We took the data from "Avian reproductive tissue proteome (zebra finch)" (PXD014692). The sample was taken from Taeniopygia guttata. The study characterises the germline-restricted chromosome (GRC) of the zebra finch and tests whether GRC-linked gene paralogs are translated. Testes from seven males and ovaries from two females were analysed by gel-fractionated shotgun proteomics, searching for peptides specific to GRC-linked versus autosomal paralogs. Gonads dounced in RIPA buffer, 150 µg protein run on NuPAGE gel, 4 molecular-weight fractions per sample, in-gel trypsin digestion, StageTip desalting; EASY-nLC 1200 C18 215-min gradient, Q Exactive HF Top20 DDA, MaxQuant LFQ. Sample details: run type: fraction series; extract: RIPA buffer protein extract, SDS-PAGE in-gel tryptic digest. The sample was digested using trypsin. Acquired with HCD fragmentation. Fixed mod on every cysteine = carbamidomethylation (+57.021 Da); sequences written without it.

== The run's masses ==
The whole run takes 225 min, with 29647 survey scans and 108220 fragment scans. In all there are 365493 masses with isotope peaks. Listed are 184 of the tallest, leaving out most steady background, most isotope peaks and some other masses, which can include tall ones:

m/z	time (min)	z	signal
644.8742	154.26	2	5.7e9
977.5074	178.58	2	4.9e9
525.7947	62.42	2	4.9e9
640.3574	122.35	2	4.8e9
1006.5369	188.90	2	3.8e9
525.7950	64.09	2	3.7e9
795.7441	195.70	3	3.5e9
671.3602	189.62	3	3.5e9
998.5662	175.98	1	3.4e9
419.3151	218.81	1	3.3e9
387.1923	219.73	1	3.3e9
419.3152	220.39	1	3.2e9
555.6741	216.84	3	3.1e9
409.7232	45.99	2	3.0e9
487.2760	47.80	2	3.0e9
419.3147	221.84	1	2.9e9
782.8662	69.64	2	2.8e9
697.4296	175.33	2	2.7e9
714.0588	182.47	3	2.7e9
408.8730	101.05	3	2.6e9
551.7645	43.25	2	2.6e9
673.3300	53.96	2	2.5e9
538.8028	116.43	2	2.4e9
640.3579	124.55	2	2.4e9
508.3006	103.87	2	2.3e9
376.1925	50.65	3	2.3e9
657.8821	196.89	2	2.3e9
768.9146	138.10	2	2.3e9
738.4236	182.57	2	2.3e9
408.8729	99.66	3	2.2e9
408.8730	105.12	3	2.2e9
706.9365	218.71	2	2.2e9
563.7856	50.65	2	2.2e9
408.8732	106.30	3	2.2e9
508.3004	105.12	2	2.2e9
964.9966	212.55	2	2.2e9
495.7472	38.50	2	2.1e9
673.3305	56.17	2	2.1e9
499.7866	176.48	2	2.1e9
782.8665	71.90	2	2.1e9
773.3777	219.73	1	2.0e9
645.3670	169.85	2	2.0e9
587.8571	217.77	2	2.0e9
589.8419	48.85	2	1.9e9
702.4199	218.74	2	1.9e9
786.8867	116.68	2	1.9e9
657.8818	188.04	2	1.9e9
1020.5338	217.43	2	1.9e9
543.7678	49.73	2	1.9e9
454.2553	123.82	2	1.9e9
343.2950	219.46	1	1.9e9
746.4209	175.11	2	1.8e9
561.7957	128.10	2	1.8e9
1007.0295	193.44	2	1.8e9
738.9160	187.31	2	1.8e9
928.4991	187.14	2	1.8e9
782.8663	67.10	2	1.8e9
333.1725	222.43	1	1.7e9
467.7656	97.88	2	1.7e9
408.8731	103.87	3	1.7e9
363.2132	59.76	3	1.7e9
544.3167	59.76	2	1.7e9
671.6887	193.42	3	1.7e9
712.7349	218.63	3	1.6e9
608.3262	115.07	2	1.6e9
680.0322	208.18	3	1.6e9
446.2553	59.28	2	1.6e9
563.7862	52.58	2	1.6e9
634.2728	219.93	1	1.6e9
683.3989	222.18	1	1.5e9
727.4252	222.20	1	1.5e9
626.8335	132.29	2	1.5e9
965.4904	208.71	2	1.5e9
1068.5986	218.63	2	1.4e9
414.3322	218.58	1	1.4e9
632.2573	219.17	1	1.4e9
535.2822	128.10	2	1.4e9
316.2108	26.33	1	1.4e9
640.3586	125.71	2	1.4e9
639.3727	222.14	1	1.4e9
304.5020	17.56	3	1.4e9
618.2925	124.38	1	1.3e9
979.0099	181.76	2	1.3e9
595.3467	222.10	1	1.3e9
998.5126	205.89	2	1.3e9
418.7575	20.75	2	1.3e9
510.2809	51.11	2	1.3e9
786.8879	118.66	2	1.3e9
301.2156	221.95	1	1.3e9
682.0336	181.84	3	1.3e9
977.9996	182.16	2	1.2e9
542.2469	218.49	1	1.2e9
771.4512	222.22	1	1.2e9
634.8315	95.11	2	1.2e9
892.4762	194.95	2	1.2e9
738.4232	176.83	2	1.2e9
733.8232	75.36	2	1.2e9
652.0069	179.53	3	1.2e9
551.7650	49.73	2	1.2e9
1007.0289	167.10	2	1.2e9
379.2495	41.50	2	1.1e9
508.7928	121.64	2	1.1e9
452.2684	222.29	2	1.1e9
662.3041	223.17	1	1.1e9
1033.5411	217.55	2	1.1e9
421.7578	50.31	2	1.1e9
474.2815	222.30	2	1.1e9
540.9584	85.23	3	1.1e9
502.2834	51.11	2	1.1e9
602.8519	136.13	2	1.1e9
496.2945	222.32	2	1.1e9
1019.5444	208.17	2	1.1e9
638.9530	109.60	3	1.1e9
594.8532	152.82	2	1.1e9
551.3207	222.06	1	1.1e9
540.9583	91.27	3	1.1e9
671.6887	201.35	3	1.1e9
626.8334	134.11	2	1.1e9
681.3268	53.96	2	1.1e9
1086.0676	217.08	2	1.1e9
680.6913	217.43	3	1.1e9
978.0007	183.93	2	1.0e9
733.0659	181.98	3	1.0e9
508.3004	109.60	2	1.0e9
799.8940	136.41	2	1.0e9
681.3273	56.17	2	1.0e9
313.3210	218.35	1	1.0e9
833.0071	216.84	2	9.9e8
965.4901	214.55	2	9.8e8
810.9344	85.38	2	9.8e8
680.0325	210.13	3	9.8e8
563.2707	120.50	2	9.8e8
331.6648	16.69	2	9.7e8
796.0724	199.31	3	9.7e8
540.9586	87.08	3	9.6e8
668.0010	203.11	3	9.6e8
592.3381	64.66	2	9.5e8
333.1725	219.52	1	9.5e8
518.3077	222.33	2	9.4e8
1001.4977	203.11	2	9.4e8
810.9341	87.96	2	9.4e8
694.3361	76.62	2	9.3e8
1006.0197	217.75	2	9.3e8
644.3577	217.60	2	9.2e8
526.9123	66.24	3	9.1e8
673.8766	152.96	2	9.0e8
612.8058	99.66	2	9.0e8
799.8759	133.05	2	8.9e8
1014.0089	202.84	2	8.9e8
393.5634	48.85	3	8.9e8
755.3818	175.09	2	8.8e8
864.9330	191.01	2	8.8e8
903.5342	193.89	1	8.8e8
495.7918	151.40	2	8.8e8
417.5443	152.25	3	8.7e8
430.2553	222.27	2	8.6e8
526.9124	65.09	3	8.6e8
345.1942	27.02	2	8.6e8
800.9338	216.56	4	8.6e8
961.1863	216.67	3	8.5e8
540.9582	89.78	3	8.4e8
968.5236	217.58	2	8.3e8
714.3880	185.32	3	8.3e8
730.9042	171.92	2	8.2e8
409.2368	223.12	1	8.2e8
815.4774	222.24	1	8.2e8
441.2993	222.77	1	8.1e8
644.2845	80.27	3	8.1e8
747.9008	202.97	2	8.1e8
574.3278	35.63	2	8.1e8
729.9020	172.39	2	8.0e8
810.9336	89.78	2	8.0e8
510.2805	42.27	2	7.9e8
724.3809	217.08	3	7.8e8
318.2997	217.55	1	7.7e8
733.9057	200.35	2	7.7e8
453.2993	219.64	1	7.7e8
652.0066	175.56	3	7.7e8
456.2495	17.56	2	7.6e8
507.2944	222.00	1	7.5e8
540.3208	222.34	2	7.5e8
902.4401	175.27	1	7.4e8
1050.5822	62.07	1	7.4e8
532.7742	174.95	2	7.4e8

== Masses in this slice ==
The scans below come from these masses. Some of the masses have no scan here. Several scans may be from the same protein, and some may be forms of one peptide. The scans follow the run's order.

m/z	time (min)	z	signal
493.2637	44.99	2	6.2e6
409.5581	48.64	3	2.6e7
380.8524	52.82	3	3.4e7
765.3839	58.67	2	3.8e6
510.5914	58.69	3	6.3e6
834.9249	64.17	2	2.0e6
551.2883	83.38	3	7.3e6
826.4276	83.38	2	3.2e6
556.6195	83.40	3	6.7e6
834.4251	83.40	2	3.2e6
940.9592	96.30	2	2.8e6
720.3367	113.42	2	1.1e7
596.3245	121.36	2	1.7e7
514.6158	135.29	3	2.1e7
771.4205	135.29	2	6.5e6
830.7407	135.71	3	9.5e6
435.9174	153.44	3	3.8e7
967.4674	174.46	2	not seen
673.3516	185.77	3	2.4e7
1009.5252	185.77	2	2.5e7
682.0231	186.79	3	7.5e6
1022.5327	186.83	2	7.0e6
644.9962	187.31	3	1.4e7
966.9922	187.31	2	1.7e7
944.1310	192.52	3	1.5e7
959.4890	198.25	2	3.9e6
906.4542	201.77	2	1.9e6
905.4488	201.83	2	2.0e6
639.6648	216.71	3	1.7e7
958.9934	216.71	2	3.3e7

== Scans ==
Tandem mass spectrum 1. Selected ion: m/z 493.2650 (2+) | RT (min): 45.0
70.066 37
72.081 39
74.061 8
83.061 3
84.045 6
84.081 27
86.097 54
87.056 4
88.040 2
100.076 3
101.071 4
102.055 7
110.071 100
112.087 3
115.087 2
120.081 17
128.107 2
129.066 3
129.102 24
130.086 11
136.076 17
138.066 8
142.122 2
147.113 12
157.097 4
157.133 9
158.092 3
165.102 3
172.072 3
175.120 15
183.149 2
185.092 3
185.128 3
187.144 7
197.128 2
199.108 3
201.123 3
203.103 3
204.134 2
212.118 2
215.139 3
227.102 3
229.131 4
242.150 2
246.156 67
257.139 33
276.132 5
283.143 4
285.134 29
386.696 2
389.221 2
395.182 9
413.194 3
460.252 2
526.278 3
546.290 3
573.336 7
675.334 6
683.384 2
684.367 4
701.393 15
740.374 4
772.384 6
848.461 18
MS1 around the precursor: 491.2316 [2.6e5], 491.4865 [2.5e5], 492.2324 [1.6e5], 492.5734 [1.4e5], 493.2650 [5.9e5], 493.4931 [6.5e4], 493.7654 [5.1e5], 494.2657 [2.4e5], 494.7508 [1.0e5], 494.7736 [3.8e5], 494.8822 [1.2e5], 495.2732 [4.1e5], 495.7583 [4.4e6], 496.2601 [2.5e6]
Match: HFQLVDAR (prob. 99%)
From: Potassium channel tetramerization domain containing 17 (MPST, A0A674GBG0)
Identified fragments: 72.081 Imm-V | 84.045 Imm-Q-NH3 | 86.097 Imm-L/I | 88.040 Imm-D | 101.071 Imm-Q | 110.071 Imm-H | 112.087 Imm-R-NH3 | 120.081 Imm-F | 158.092 y1-NH3 | 175.120 y1 | 229.131 y2-NH3 | 242.150 internal QL | 246.156 y2 | 257.139 a2 | 276.132 internal FQ | 285.134 b2 | 389.221 internal FQL | 395.182 b3-H2O | 413.194 b3 | 460.252 y4 | 526.278 b4 | 573.336 y5 | 683.384 y6-H2O | 684.367 y6-NH3 | 701.393 y6 | 740.374 b6 | 848.461 y7

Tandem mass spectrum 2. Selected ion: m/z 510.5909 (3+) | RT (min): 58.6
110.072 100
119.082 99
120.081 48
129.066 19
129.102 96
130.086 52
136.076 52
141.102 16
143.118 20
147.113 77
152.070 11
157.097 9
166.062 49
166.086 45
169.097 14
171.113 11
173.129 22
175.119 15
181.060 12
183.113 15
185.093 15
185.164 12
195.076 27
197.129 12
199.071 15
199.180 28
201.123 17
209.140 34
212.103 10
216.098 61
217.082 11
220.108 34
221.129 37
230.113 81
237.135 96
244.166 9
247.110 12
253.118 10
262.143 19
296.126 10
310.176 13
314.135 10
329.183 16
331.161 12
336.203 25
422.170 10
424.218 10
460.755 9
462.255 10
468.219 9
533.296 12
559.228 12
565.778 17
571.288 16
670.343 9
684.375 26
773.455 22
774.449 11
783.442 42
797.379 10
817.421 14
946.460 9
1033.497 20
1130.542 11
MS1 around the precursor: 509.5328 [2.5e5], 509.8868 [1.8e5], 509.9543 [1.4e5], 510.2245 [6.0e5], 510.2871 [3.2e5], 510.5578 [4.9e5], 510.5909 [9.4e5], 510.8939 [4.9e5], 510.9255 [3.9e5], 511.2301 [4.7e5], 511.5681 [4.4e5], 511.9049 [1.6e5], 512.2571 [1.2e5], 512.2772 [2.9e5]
Match: TQVAPSEFHASLDK (prob. 99%)
From: Potassium channel tetramerization domain containing 17 (MPST, A0A674GBG0)
Identified fragments: 110.072 Imm-H | 120.081 Imm-F | 129.102 y1-H2O | 130.086 y1-NH3 | 147.113 y1 | 212.103 b2-H2O | 230.113 b2 | 262.143 y2 | 296.126 internal PSE-H2O | 314.135 internal PSE | 329.183 b3 | 462.255 y4 | 533.296 y5 | 565.778 y10 2+ | 670.343 y6 | 817.421 y7 | 946.460 y8 | 1033.497 y9 | 1130.542 y10

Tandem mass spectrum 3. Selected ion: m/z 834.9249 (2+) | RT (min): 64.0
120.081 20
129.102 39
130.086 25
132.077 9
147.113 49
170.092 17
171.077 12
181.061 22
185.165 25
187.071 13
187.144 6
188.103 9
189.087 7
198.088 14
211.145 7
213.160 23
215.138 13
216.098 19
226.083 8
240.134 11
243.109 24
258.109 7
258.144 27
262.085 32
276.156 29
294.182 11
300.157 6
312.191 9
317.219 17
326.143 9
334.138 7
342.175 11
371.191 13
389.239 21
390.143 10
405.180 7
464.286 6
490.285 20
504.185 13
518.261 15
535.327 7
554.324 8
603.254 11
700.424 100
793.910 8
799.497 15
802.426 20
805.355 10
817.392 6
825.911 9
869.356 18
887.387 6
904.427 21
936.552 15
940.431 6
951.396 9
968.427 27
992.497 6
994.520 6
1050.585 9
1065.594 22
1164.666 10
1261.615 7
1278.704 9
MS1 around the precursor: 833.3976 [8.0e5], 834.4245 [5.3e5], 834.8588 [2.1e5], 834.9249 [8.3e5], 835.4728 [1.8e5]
Match: NM[Oxidation]QNVEHVPLTLEK picked at isotope +1 (prob. 99%)
From: Proteasome subunit beta (PSMB1, A0A674HK12)
Identified fragments: 129.102 y1-H2O | 130.086 y1-NH3 | 147.113 y1 | 187.144 internal LT-CO | 198.088 b2-CH4SO | 211.145 internal PL | 215.138 internal LT | 243.109 internal QN | 258.144 y2-H2O | 262.085 b2 | 276.156 y2 | 294.182 internal PLT-H2O | 312.191 internal PLT | 326.143 b3-CH4SO | 342.175 internal QNV | 389.239 y3 | 390.143 b3 | 490.285 y4 | 504.185 b4 | 603.254 b5 | 700.424 y6 | 799.497 y7 | 802.426 precursor-CH4SO 2+ | 805.355 b7-CH4SO | 825.911 precursor-NH3 2+ | 869.356 b7 | 904.427 b8-CH4SO | 936.552 y8 | 940.431 a8 | 951.396 b8-NH3 | 968.427 b8 | 1065.594 y9 | 1164.666 y10 | 1278.704 y11

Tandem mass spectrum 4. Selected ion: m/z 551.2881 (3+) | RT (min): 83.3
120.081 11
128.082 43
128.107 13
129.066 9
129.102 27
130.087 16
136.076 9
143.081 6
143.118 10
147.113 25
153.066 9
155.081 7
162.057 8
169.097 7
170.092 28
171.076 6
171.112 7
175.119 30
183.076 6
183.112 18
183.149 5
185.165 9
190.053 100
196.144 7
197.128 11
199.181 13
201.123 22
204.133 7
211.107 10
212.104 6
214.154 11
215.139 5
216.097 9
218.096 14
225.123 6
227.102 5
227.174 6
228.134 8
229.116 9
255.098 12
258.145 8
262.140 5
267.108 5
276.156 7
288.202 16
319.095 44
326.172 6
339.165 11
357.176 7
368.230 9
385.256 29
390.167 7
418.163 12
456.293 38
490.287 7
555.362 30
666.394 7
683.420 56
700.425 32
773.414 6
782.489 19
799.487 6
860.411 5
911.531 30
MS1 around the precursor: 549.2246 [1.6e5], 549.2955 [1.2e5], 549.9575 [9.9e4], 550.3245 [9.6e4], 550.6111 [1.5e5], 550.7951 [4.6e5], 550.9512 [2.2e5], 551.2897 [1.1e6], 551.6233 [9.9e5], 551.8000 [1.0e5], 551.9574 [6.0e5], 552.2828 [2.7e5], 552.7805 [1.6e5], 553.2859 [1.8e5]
Match: NMQNVEHVPLTLEK (prob. 90%)
From: Proteasome subunit beta (PSMB1, A0A674HK12)
Identified fragments: 129.102 y1-H2O | 130.087 y1-NH3 | 147.113 y1 | 218.096 a2 | 258.145 y2-H2O | 276.156 y2 | 490.287 y4 | 700.425 y6 | 799.487 y7

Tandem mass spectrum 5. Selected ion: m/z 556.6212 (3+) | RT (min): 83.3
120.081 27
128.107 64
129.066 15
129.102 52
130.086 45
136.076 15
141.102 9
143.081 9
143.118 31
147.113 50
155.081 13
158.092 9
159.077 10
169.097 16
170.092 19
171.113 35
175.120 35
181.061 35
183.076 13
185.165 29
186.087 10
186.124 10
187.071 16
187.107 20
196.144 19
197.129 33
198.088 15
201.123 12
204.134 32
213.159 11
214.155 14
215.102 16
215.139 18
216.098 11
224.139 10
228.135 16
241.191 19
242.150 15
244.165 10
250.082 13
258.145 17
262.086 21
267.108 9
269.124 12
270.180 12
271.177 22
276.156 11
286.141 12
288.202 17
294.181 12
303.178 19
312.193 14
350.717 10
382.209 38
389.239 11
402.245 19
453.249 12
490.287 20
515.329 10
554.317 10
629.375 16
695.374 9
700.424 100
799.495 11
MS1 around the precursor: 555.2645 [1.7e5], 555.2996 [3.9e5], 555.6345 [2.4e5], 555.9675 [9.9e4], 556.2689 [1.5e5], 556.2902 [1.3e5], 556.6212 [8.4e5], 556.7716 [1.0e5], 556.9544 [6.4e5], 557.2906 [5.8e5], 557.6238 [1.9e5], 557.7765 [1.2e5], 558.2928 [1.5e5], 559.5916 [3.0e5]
Against scan 4, the neutral mass is about 16.00 Da heavier. The peaks in common include scan 4's y1, y2, y4, y6 and y7.
Match: NM[Oxidation]QNVEHVPLTLEK (prob. 99%)
From: Proteasome subunit beta (PSMB1, A0A674HK12)
Identified fragments: 129.102 y1-H2O | 130.086 y1-NH3 | 147.113 y1 | 198.088 b2-CH4SO | 258.145 y2-H2O | 262.086 b2 | 276.156 y2 | 294.181 internal PLT-H2O | 312.193 internal PLT | 350.717 y6 2+ | 389.239 y3 | 490.287 y4 | 554.317 internal PLTLE | 695.374 y12-NH3 2+ | 700.424 y6 | 799.495 y7

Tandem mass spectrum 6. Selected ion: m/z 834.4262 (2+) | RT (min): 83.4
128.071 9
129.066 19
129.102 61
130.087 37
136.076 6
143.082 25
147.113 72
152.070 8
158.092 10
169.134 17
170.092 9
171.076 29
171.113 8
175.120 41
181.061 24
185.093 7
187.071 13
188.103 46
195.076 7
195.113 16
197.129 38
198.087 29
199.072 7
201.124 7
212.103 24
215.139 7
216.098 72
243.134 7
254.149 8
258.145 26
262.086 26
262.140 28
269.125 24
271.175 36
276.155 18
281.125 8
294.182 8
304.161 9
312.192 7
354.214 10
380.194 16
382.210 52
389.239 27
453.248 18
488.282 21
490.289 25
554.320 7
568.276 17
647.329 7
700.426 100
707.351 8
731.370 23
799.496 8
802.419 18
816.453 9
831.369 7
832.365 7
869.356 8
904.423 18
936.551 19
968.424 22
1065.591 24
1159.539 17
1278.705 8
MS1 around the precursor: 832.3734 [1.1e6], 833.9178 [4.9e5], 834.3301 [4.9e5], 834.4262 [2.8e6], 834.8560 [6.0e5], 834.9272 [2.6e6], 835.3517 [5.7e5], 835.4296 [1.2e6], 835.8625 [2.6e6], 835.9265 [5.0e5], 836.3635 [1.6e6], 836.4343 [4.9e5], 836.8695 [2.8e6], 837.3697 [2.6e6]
Same neutral mass as scan 5, at another charge and at about the same time. Recurring here: scan 5's b2, y1, y2, y3, y4, y6 and y7.
Match: NM[Oxidation]QNVEHVPLTLEK (prob. 99%)
From: Proteasome subunit beta (PSMB1, A0A674HK12)
Identified fragments: 129.102 y1-H2O | 130.087 y1-NH3 | 147.113 y1 | 198.087 b2-CH4SO | 258.145 y2-H2O | 262.086 b2 | 276.155 y2 | 294.182 internal PLT-H2O | 312.192 internal PLT | 389.239 y3 | 490.289 y4 | 554.320 internal PLTLE | 700.426 y6 | 799.496 y7 | 802.419 precursor-CH4SO 2+ | 869.356 b7 | 904.423 b8-CH4SO | 936.551 y8 | 968.424 b8 | 1065.591 y9 | 1278.705 y11

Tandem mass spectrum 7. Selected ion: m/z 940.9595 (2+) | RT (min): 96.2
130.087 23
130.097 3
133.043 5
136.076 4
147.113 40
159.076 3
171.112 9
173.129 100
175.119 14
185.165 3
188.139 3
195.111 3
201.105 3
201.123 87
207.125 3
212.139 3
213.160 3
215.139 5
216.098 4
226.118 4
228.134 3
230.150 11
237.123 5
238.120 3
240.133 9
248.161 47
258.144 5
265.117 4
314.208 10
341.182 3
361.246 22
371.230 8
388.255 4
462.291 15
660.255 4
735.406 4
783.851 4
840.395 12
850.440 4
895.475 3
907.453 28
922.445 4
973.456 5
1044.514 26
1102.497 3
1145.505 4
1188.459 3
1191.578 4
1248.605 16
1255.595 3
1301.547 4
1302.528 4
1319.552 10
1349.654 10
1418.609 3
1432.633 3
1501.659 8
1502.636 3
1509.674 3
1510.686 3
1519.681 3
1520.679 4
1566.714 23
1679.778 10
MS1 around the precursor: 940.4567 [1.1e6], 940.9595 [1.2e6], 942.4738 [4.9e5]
Match: TVIGCTGFHGDCLTLTK picked at isotope +1 (prob. 99%)
From: Proteasome subunit beta (PSMB1, A0A674HK12)
Identified fragments: 130.087 y1-NH3 | 133.043 Imm-C(cam) | 147.113 y1 | 159.076 internal TG | 171.112 internal IG | 173.129 a2 | 185.165 internal VI-CO | 201.123 b2 | 213.160 internal VI | 215.139 internal LT | 230.150 y2-H2O | 248.161 y2 | 314.208 b3 | 361.246 y3 | 371.230 b4 | 462.291 y4 | 735.406 y6 | 783.851 y14 2+ | 840.395 y15 2+ | 850.440 y7 | 907.453 y8 | 973.456 b9 | 1044.514 y9 | 1145.505 b11 | 1191.578 y10 | 1248.605 y11 | 1349.654 y12 | 1418.609 b13 | 1501.659 b14-H2O | 1509.674 y13 | 1510.686 y13 M+1 | 1519.681 b14 | 1520.679 b14 M+1 | 1566.714 y14 | 1679.778 y15

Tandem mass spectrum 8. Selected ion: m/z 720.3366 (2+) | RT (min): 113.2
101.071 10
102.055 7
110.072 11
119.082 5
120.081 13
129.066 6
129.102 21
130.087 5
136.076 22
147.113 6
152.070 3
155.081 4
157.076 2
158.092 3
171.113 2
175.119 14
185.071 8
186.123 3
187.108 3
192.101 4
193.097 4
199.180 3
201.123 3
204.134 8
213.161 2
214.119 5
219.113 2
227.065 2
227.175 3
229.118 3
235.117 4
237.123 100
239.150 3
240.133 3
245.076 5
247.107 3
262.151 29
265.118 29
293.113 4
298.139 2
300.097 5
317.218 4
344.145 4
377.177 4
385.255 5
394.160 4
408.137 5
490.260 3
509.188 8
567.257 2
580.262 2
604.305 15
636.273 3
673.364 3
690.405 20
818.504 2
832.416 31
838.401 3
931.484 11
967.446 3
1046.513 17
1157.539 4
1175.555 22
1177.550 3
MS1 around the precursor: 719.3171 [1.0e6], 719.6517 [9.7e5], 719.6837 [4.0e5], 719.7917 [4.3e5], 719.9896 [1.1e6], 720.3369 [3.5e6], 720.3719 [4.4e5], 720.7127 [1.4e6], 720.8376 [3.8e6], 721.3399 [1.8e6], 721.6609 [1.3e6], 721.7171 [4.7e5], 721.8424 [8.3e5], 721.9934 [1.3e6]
Match: TYEDVLDNLDSR (prob. 99%)
From: Potassium channel tetramerization domain containing 17 (MPST, A0A674GBG0)
Identified fragments: 102.055 Imm-E | 136.076 Imm-Y | 158.092 y1-NH3 | 175.119 y1 | 201.123 internal LD-CO | 213.161 internal VL | 227.065 internal ED-H2O | 229.118 internal LD | 237.123 a2 | 245.076 internal ED | 247.107 b2-H2O | 262.151 y2 | 265.118 b2 | 293.113 internal YE | 344.145 internal EDV | 377.177 y3 | 394.160 b3 | 408.137 internal YED | 490.260 y4 | 509.188 b4 | 604.305 y5 | 832.416 y7 | 931.484 y8 | 1046.513 y9 | 1157.539 y10-H2O | 1175.555 y10

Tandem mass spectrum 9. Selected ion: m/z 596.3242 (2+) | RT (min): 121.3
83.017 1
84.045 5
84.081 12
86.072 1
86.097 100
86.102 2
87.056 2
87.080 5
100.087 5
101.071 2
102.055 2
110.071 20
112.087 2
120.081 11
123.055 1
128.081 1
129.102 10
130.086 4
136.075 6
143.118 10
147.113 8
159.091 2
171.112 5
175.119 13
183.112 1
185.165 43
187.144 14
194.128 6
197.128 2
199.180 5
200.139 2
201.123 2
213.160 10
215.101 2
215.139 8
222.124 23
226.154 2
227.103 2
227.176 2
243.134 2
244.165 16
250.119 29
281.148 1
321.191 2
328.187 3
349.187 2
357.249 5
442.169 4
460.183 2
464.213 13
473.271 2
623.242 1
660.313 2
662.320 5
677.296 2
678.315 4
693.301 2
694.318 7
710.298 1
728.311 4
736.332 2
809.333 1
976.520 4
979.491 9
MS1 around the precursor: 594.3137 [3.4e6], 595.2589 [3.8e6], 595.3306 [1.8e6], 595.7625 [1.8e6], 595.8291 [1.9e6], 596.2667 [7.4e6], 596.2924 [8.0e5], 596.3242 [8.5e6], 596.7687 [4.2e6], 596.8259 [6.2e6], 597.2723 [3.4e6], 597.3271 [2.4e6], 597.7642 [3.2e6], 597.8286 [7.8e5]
Match: IVDASWYLPK (prob. 99%)
From: Potassium channel tetramerization domain containing 17 (MPST, A0A674GBG0)
Identified fragments: 84.081 Imm-K-NH3 | 86.097 Imm-L/I | 129.102 y1-H2O | 130.086 y1-NH3 | 136.075 Imm-Y | 147.113 y1 | 159.091 Imm-W | 185.165 a2 | 213.160 b2 | 215.101 internal VD | 226.154 y2-H2O | 244.165 y2 | 328.187 b3 | 357.249 y3 | 460.183 internal DASW | 979.491 y8

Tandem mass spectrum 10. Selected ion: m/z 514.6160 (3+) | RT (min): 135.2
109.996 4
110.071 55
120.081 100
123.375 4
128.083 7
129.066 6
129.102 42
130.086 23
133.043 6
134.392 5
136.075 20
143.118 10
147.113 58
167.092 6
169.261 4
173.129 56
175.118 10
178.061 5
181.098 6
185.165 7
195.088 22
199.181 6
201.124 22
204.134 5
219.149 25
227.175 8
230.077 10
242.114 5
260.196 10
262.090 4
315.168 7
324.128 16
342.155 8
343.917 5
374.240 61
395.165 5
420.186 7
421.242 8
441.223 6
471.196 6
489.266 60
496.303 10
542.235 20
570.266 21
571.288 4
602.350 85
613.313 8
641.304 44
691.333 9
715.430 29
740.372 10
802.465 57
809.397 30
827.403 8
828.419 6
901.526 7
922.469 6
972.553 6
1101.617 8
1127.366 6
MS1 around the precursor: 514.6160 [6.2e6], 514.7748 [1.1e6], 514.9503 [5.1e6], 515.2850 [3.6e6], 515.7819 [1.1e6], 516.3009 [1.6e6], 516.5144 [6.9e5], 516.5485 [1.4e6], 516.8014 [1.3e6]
Match: VFGHEAVSLLDGGLK (prob. 99%)
From: Potassium channel tetramerization domain containing 17 (MPST, A0A674GBG0)
Identified fragments: 110.071 Imm-H | 120.081 Imm-F | 129.102 y1-H2O | 130.086 y1-NH3 | 147.113 y1 | 167.092 internal GH-CO | 173.129 internal SL-CO | 195.088 internal GH | 199.181 internal LL-CO | 201.124 internal SL | 219.149 a2 | 227.175 internal LL | 230.077 internal DGG | 260.196 y2 | 324.128 internal GHE | 342.155 internal FGH | 374.240 y4 | 395.165 internal GHEA | 441.223 b4 | 471.196 internal FGHE | 489.266 y5 | 570.266 b5 | 602.350 y6 | 613.313 b12 2+ | 641.304 b6 | 715.430 y7 | 740.372 b7 | 802.465 y8 | 809.397 b8-H2O | 827.403 b8 | 901.526 y9 | 922.469 b9-H2O | 1101.617 y11

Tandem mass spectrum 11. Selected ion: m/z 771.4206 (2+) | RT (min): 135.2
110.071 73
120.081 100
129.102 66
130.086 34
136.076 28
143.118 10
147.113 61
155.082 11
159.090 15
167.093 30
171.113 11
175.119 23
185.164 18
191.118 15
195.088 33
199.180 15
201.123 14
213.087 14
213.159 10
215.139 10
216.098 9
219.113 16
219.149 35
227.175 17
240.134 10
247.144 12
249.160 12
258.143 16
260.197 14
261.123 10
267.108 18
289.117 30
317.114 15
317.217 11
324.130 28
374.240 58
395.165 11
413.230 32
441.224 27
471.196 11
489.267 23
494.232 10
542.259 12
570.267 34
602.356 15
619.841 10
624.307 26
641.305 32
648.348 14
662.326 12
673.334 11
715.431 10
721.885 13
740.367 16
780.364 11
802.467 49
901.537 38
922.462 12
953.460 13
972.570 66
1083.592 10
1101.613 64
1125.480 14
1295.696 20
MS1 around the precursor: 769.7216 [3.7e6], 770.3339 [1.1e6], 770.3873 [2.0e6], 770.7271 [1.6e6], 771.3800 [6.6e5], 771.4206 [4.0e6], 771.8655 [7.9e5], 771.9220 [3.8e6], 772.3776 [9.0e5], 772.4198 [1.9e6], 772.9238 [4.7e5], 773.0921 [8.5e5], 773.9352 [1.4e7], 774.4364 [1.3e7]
Same neutral mass as scan 10, at another charge and at about the same time. The peaks in common include that scan's y2, y4, y5, y6, y7, y8, y9 and y11.
Match: VFGHEAVSLLDGGLK (prob. 99%)
From: Potassium channel tetramerization domain containing 17 (MPST, A0A674GBG0)
Identified fragments: 110.071 Imm-H | 120.081 Imm-F | 129.102 y1-H2O | 130.086 y1-NH3 | 143.118 internal AV-CO | 147.113 y1 | 167.093 internal GH-CO | 171.113 internal AV | 195.088 internal GH | 199.180 internal LL-CO | 201.123 internal SL | 219.149 a2 | 227.175 internal LL | 240.134 internal AVS-H2O | 247.144 b2 | 258.143 internal AVS | 260.197 y2 | 267.108 internal HE | 317.217 y3 | 324.130 internal GHE | 374.240 y4 | 395.165 internal GHEA | 413.230 a4 | 441.224 b4 | 471.196 internal FGHE | 489.267 y5 | 570.267 b5 | 602.356 y6 | 619.841 y12 2+ | 641.305 b6 | 648.348 y13 2+ | 715.431 y7 | 721.885 y14 2+ | 740.367 b7 | 802.467 y8 | 901.537 y9 | 972.570 y10 | 1101.613 y11 | 1295.696 y13

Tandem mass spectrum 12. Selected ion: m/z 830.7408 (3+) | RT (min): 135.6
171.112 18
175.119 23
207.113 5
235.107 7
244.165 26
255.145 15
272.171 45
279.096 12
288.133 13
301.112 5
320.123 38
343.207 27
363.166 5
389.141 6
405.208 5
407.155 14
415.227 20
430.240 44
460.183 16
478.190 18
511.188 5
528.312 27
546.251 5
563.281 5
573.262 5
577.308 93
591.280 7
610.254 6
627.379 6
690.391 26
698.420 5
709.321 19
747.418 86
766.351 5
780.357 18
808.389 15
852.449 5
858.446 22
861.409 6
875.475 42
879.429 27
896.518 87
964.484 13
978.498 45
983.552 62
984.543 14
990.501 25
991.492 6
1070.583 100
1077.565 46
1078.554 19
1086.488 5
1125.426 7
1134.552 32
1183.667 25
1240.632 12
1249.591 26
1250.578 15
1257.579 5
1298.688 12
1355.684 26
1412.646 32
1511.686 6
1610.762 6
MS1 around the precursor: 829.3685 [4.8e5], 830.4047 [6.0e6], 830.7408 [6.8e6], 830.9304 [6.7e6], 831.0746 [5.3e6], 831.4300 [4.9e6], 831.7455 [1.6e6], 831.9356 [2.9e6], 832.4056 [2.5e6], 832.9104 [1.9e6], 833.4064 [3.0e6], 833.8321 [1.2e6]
Match: LGVGNDSHVVVYDGSDQGLFSAPR picked at isotope +1 (prob. 99%)
From: Potassium channel tetramerization domain containing 17 (MPST, A0A674GBG0)
Identified fragments: 171.112 b2 | 175.119 y1 | 207.113 y4-NH3 2+ | 235.107 internal FS | 255.145 y2-NH3 | 272.171 y2 | 279.096 internal YD | 301.112 internal DQG | 343.207 y3 | 430.240 y4 | 577.308 y5 | 690.391 y6 | 747.418 y7 | 780.357 b8 | 858.446 y8-NH3 | 861.409 b9-H2O | 875.475 y8 | 879.429 b9 | 978.498 b10 | 990.501 y9 | 1077.565 b11 | 1134.552 y11 | 1240.632 b12 | 1249.591 y12 | 1412.646 y13 | 1610.762 y15

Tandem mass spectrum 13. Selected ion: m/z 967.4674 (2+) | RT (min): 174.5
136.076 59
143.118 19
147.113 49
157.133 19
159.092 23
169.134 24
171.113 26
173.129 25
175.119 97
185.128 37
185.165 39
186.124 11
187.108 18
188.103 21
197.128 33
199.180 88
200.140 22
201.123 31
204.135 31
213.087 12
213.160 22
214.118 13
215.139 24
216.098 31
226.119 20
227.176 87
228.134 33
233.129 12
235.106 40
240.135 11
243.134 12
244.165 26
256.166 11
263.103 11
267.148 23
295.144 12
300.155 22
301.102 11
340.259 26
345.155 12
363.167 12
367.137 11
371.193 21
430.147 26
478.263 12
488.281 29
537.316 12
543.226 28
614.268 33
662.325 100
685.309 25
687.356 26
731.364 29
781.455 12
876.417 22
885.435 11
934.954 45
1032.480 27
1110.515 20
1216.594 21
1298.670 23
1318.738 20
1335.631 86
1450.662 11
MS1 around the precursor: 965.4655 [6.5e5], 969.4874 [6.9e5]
Match: ALADLDPGASFAVDTWER (prob. 90%)
From: Oxygen-dependent coproporphyrinogen-III oxidase, mitochondrial (CPOX, H0ZT91)
Identified fragments: 157.133 a2 | 159.092 Imm-W | 175.119 y1 | 185.128 b2 | 256.166 b3 | 371.193 b4 | 876.417 y7 | 1110.515 y9 | 1335.631 y12 | 1450.662 y13

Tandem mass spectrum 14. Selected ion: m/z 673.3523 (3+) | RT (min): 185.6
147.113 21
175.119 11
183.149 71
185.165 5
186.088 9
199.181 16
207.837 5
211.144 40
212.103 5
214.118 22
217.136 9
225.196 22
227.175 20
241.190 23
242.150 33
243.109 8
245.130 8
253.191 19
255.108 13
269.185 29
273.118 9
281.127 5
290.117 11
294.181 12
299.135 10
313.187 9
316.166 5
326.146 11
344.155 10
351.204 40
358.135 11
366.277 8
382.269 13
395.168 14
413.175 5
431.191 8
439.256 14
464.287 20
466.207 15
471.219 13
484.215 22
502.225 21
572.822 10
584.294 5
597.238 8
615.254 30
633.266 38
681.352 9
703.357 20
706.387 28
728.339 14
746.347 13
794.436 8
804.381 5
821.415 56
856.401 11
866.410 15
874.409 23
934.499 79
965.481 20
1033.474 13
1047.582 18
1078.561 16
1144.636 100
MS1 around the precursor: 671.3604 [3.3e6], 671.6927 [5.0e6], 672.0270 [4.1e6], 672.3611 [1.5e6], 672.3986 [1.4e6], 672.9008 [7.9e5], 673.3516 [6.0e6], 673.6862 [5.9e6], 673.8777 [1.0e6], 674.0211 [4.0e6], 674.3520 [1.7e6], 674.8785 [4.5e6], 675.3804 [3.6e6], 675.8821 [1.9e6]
Match: AGGSASAMLQPLLDNQIGFK (prob. 99%)
From: Proteasome subunit beta (PSMB1, A0A674HK12)
Identified fragments: 147.113 y1 | 183.149 internal PL-CO | 186.088 b3 | 199.181 internal LL-CO | 211.144 internal PL | 217.136 internal ML-CO | 227.175 internal LL | 242.150 internal LQ | 243.109 internal NQ | 245.130 internal ML | 255.108 b4-H2O | 273.118 b4 | 290.117 internal SAM | 294.181 y2 | 326.146 b5-H2O | 344.155 b5 | 351.204 y3 | 358.135 internal DNQ | 413.175 b6-H2O | 431.191 b6 | 439.256 internal PLLD | 464.287 y4 | 471.219 internal LDNQ | 484.215 b7-H2O | 502.225 b7 | 572.822 y10 2+ | 615.254 b8-H2O | 633.266 b8 | 681.352 internal PLLDNQ | 706.387 y6 | 728.339 b9-H2O | 746.347 b9 | 794.436 y14 2+ | 804.381 y7-NH3 | 821.415 y7 | 856.401 b10-H2O | 874.409 b10 | 934.499 y8 | 965.481 y19-NH3 2+ | 1047.582 y9 | 1144.636 y10

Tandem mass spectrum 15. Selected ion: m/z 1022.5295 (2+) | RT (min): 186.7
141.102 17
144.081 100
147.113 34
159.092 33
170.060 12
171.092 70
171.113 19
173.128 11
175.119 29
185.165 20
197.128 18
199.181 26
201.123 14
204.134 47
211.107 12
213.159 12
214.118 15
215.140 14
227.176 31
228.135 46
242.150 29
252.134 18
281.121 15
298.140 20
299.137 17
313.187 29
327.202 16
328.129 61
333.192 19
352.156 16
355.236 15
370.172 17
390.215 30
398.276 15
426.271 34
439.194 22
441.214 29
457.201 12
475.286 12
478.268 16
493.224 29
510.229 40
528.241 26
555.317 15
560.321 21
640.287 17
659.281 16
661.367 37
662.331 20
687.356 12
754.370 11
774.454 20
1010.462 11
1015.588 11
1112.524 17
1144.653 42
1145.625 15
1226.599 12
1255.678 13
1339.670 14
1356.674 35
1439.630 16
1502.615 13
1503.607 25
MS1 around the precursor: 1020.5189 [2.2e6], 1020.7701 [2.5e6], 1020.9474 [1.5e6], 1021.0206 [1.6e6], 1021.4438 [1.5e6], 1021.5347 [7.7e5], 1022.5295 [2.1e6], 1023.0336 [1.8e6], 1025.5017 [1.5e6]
Match: [Delta:H(2)C(2)]-AGGSASAMLQPLLDNQIGFK (prob. 40%)
From: Proteasome subunit beta (PSMB1, A0A674HK12), if the peptide is right
Identified fragments: 147.113 y1 | 281.121 b4-H2O | 299.137 b4 | 333.192 y3-H2O | 370.172 b5 | 439.194 b6-H2O | 457.201 b6 | 510.229 b7-H2O | 528.241 b7 | 659.281 b8 | 1255.678 y11-NH3

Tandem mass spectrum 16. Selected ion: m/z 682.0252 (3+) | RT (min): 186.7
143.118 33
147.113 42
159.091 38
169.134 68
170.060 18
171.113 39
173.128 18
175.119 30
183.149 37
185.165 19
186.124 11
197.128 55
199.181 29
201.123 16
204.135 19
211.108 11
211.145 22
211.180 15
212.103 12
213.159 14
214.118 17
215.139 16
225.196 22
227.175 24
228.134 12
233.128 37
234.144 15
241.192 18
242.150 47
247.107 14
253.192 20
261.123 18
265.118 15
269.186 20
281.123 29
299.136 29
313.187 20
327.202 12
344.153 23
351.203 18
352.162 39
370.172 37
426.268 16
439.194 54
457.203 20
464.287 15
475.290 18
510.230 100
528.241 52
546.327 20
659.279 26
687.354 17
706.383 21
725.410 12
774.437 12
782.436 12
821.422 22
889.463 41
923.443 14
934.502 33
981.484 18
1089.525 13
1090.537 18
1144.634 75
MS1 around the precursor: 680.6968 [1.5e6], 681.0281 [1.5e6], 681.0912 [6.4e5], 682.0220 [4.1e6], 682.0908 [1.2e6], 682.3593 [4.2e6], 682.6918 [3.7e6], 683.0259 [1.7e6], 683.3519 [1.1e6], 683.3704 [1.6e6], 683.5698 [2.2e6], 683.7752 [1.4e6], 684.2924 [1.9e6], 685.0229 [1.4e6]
Compared with scan 14, this peptide measures about 26.02 Da heavier. The peaks in common include that scan's y1, y3, y4, y6, y7, y8 and y10. Moved by the same mass: scan 14's b3 to 212.103, b4 to 299.136, b5 to 370.172, b6 to 457.203, b7 to 528.241.
Match: [Delta:H(2)C(2)]-AGGSASAMLQPLLDNQIGFK (prob. 90%)
From: Proteasome subunit beta (PSMB1, A0A674HK12)
Identified fragments: 147.113 y1 | 212.103 b3 | 281.123 b4-H2O | 299.136 b4 | 351.203 y3 | 352.162 b5-H2O | 370.172 b5 | 439.194 b6-H2O | 457.203 b6 | 464.287 y4 | 510.230 b7-H2O | 528.241 b7 | 659.279 b8 | 706.383 y6 | 821.422 y7 | 934.502 y8 | 1144.634 y10

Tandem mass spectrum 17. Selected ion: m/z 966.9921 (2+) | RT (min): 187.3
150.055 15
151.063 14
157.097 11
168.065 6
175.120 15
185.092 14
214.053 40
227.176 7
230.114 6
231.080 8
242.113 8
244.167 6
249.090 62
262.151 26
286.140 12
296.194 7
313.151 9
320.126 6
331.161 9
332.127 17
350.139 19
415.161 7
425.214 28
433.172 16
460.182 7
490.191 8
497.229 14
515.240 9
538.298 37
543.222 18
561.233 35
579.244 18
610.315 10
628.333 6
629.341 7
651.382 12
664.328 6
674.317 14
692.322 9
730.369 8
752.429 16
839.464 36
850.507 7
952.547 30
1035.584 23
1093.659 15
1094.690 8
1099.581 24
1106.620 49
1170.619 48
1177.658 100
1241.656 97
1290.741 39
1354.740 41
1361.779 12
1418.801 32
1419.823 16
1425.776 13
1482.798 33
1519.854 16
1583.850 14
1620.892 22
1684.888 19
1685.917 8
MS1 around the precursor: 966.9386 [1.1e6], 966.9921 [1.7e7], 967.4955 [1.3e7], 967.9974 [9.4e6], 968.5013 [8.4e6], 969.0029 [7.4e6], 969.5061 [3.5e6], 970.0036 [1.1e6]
Match: TM[Oxidation]TTGAIAAM[Oxidation]LSTILYSR (prob. 99%)
From: Proteasome subunit beta (PSMB1, A0A674HK12)
Identified fragments: 175.120 y1 | 185.092 b2-CH4SO | 227.176 internal IL | 230.114 internal TGA | 231.080 b2-H2O | 249.090 b2 | 262.151 y2 | 286.140 b3-CH4SO | 331.161 internal TTGA | 332.127 b3-H2O | 350.139 b3 | 425.214 y3 | 433.172 b4-H2O | 538.298 y4 | 561.233 b6-H2O | 579.244 b6 | 628.333 b7-CH4SO | 651.382 y5 | 674.317 b7-H2O | 692.322 b7 | 752.429 y6 | 839.464 y7 | 952.547 y8 | 1035.584 y9-CH4SO | 1099.581 y9 | 1106.620 y10-CH4SO | 1170.619 y10 | 1177.658 y11-CH4SO | 1241.656 y11 | 1290.741 y12-CH4SO | 1354.740 y12 | 1361.779 y13-CH4SO | 1418.801 y14-CH4SO | 1425.776 y13 | 1482.798 y14 | 1519.854 y15-CH4SO | 1583.850 y15 | 1620.892 y16-CH4SO | 1684.888 y16

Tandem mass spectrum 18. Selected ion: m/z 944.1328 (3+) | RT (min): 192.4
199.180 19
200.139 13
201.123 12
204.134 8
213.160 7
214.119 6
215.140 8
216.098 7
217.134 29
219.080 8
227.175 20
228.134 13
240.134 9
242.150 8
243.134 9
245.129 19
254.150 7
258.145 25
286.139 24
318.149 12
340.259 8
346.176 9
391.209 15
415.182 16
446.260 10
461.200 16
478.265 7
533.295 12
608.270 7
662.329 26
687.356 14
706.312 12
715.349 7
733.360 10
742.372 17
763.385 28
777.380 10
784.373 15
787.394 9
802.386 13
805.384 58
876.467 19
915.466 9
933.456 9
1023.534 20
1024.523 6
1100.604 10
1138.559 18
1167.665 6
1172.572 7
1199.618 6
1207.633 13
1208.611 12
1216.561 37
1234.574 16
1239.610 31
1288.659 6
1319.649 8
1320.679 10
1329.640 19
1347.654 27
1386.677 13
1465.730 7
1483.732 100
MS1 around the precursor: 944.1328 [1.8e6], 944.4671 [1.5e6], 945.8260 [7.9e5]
Match: DGIEPGHVPGSTSIPFTDFLTESGLEK (prob. 99%)
From: Potassium channel tetramerization domain containing 17 (MPST, A0A674GBG0)
Identified fragments: 201.123 internal SI | 215.140 internal LT | 217.134 internal PF-CO | 243.134 internal IE | 245.129 internal PF | 254.150 internal VPG | 258.145 a3 | 286.139 b3 | 346.176 internal PFT | 391.209 internal PGHV | 415.182 b4 | 446.260 y4 | 461.200 internal PFTD | 533.295 y5 | 608.270 internal PFTDF | 662.329 y6 | 706.312 b7 | 733.360 y13-H2O 2+ | 742.372 y13 2+ | 763.385 y7 | 787.394 b16-H2O 2+ | 805.384 b8 | 876.467 y8 | 1023.534 y9 | 1138.559 y10 | 1208.611 y23 2+ | 1216.561 b13-H2O | 1234.574 b13 | 1239.610 y11 | 1329.640 b14-H2O | 1347.654 b14 | 1386.677 y12 | 1465.730 y13-H2O | 1483.732 y13

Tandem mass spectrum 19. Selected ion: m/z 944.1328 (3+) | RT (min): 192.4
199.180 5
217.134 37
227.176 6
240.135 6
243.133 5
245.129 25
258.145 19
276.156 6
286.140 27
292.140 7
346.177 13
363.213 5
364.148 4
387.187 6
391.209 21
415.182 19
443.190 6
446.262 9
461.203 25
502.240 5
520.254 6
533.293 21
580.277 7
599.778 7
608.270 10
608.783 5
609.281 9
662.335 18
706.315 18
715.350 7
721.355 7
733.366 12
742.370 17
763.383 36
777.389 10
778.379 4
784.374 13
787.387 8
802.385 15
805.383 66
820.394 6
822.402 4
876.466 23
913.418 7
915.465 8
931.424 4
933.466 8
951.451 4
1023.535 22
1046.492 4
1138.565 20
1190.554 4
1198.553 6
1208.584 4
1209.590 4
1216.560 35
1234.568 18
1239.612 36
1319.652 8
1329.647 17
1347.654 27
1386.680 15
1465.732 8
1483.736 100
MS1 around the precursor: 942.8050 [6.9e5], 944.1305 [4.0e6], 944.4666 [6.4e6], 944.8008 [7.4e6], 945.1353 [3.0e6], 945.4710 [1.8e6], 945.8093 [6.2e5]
The same precursor as scan 18 and at about the same time. Recurring here: scan 18's y7, y8, y9, y10, y11, y12, y13 and y13 2+.
Match: DGIEPGHVPGSTSIPFTDFLTESGLEK (prob. 99%)
From: Potassium channel tetramerization domain containing 17 (MPST, A0A674GBG0)
Identified fragments: 217.134 internal PF-CO | 243.133 internal IE | 245.129 internal PF | 258.145 a3 | 276.156 y2 | 286.140 b3 | 292.140 internal PGH | 346.177 internal PFT | 364.148 internal FTD | 387.187 a4 | 391.209 internal PGHV | 415.182 b4 | 446.262 y4 | 461.203 internal PFTD | 533.293 y5 | 608.270 internal PFTDF | 608.783 b13-H2O 2+ | 662.335 y6 | 706.315 b7 | 721.355 internal PFTDFL | 733.366 y13-H2O 2+ | 742.370 y13 2+ | 763.383 y7 | 777.389 a8 | 805.383 b8 | 876.466 y8 | 1023.535 y9 | 1046.492 b11 | 1138.565 y10 | 1216.560 b13-H2O | 1234.568 b13 | 1239.612 y11 | 1319.652 a14 | 1347.654 b14 | 1386.680 y12 | 1465.732 y13-H2O | 1483.736 y13

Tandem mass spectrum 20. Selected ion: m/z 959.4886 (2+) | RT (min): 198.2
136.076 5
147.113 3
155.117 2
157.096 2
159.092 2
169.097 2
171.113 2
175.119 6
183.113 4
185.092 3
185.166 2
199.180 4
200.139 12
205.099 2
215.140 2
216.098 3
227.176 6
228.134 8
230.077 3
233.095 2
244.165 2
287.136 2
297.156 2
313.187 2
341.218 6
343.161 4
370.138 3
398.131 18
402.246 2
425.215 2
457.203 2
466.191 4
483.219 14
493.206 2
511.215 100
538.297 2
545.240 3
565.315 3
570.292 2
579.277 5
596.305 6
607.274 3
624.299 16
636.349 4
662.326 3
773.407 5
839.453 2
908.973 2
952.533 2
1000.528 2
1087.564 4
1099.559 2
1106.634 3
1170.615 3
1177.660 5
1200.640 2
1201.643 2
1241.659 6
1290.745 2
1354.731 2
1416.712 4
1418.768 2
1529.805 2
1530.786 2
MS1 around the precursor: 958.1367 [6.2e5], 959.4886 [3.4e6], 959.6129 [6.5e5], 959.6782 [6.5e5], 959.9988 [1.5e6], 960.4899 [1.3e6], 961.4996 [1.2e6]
Match: TMTTGAIAAM[Oxidation]LSTILYSR picked at isotope +1 (prob. 90%)
From: Proteasome subunit beta (PSMB1, A0A674HK12)
Identified fragments: 136.076 Imm-Y | 175.119 y1 | 205.099 a2 | 233.095 b2 | 425.215 y3 | 538.297 y4 | 545.240 b6-H2O | 839.453 y7 | 952.533 y8 | 1170.615 y10 | 1177.660 y11-CH4SO | 1241.659 y11 | 1290.745 y12-CH4SO | 1354.731 y12

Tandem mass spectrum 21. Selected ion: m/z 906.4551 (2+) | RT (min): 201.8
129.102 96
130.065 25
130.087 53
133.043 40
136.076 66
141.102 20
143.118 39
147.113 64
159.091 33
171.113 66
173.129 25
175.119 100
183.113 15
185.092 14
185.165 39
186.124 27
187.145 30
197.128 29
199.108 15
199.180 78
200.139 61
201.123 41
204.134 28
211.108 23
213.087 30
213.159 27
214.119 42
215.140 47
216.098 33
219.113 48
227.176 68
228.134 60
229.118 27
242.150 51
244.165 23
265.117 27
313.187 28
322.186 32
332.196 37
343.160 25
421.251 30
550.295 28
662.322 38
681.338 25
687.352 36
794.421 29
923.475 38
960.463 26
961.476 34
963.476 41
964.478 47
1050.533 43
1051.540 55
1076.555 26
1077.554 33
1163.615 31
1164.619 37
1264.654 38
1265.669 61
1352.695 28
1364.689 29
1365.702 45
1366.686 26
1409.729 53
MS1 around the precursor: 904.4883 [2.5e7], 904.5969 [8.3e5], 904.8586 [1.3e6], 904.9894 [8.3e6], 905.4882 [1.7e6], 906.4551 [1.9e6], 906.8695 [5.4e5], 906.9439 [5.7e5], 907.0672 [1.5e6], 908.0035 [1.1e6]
Match: LGACGSTLQQLMEVFR picked at isotope +2 (prob. 99%)
From: Antithrombin-III (SERPINC1, H0Z0W4)
Identified fragments: 133.043 Imm-C(cam) | 143.118 a2 | 171.113 b2 | 175.119 y1 | 242.150 b3 | 322.186 y2 | 421.251 y3 | 550.295 y4 | 681.338 y5 | 794.421 y6 | 1050.533 y8 | 1051.540 y8 M+1 | 1163.615 y9 | 1164.619 y9 M+1 | 1264.654 y10

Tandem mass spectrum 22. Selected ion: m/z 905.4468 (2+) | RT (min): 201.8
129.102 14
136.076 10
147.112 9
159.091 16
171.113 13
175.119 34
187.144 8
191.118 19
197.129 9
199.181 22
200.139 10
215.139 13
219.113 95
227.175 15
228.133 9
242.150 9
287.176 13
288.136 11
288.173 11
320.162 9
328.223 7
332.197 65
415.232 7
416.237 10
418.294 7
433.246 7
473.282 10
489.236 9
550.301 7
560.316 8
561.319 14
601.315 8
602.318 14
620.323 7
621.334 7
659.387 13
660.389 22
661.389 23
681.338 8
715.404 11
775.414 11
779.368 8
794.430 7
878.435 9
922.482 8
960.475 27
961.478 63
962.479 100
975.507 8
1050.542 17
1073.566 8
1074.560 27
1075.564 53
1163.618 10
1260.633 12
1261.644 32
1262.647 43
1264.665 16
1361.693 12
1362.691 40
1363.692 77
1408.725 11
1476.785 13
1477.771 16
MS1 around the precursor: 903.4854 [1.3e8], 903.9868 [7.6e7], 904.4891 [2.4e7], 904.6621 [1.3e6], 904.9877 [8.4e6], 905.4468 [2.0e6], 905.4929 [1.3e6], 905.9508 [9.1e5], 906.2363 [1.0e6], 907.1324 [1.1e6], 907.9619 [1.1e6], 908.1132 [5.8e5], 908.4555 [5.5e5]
Match: LGACGSTLQQLMEVFR (prob. 90%)
From: Antithrombin-III (SERPINC1, H0Z0W4)
Identified fragments: 171.113 b2 | 175.119 y1 | 242.150 b3 | 550.301 y4 | 681.338 y5 | 794.430 y6 | 922.482 y7 | 1050.542 y8 | 1163.618 y9 | 1264.665 y10 | 1408.725 y12

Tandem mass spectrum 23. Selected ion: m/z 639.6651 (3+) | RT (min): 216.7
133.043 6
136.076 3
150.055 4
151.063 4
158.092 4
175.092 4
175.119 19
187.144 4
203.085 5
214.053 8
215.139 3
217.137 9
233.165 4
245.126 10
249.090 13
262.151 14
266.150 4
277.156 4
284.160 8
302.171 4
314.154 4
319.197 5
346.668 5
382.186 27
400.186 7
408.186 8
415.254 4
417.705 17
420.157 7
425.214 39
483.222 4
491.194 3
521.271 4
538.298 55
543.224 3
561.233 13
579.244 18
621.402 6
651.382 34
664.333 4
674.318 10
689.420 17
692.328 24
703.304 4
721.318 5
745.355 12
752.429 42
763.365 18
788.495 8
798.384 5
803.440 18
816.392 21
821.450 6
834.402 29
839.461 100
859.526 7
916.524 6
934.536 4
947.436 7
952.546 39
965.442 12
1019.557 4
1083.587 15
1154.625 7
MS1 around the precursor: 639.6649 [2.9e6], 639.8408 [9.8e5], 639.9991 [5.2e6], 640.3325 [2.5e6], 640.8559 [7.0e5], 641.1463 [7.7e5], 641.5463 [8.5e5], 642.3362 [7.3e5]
Against scan 17, this peptide measures about 16.00 Da lighter. Recurring here: that scan's y1, y2, y3, y4, y5, y6, y7 and y8. Shifted by that mass: scan 17's y9 to 1083.587, y10 to 1154.625.
Match: TM[Oxidation]TTGAIAAMLSTILYSR (prob. 99%)
From: Proteasome subunit beta (PSMB1, A0A674HK12)
Identified fragments: 136.076 Imm-Y | 158.092 y1-NH3 | 175.092 internal AM-CO | 175.119 y1 | 187.144 internal TI-CO | 203.085 internal AM | 215.139 internal TI | 245.126 y2-NH3 | 249.090 b2 | 262.151 y2 | 277.156 internal LY | 284.160 internal LST-H2O | 302.171 internal LST | 408.186 y3-NH3 | 415.254 internal LSTI | 425.214 y3 | 521.271 y4-NH3 | 538.298 y4 | 561.233 b6-H2O | 579.244 b6 | 651.382 y5 | 664.333 a7 | 674.318 b7-H2O | 692.328 b7 | 745.355 b8-H2O | 752.429 y6 | 763.365 b8 | 816.392 b9-H2O | 821.450 y7-H2O | 834.402 b9 | 839.461 y7 | 934.536 y8-H2O | 947.436 b10-H2O | 952.546 y8 | 965.442 b10 | 1083.587 y9 | 1154.625 y10

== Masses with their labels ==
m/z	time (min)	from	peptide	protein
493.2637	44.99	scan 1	HFQLVDAR	MPST
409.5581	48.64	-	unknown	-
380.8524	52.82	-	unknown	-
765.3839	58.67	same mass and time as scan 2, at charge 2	TQVAPSEFHASLDK	MPST
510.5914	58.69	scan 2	TQVAPSEFHASLDK	MPST
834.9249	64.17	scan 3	NM[Oxidation]QNVEHVPLTLEK picked at isotope +1	PSMB1
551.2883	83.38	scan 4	NMQNVEHVPLTLEK	PSMB1
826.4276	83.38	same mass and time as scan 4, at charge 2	NMQNVEHVPLTLEK	PSMB1
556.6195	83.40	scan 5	NM[Oxidation]QNVEHVPLTLEK	PSMB1
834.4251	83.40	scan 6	NM[Oxidation]QNVEHVPLTLEK	PSMB1
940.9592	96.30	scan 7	TVIGCTGFHGDCLTLTK picked at isotope +1	PSMB1
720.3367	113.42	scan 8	TYEDVLDNLDSR	MPST
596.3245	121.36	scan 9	IVDASWYLPK	MPST
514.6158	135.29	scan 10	VFGHEAVSLLDGGLK	MPST
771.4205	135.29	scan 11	VFGHEAVSLLDGGLK	MPST
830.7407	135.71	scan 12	LGVGNDSHVVVYDGSDQGLFSAPR picked at isotope +1	MPST
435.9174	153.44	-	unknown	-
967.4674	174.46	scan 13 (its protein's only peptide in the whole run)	ALADLDPGASFAVDTWER	CPOX (rests on one peptide)
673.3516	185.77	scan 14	AGGSASAMLQPLLDNQIGFK	PSMB1
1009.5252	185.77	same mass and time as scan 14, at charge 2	AGGSASAMLQPLLDNQIGFK	PSMB1
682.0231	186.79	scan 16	[Delta:H(2)C(2)]-AGGSASAMLQPLLDNQIGFK	PSMB1
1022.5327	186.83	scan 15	[Delta:H(2)C(2)]-AGGSASAMLQPLLDNQIGFK (only a guess)	PSMB1, if the peptide is right
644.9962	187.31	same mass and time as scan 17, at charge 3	TM[Oxidation]TTGAIAAM[Oxidation]LSTILYSR	PSMB1
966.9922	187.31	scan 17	TM[Oxidation]TTGAIAAM[Oxidation]LSTILYSR	PSMB1
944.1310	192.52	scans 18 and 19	DGIEPGHVPGSTSIPFTDFLTESGLEK	MPST
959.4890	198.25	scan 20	TMTTGAIAAM[Oxidation]LSTILYSR picked at isotope +1	PSMB1
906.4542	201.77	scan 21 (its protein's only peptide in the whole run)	LGACGSTLQQLMEVFR picked at isotope +2	SERPINC1 (rests on one peptide)
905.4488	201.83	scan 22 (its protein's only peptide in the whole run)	LGACGSTLQQLMEVFR	SERPINC1 (rests on one peptide)
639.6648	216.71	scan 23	TM[Oxidation]TTGAIAAMLSTILYSR	PSMB1
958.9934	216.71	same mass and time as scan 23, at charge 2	TM[Oxidation]TTGAIAAMLSTILYSR	PSMB1

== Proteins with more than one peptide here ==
- Scans 1, 2, 8, 9, 10, 11, 12, 18 and 19: 7 peptides of Potassium channel tetramerization domain containing 17 (MPST, A0A674GBG0). These scans cover residues 31-40, 89-112, 119-133, 147-160, 165-184 and 198-224 of its 409 residues.
- Scans 3, 4, 5, 6, 7, 14, 16, 17, 20 and 23: 4 peptides of Proteasome subunit beta (PSMB1, A0A674HK12). These scans cover residues 82-98, 114-131 and 169-202 of its 245 residues. Scan 15 may belong here too.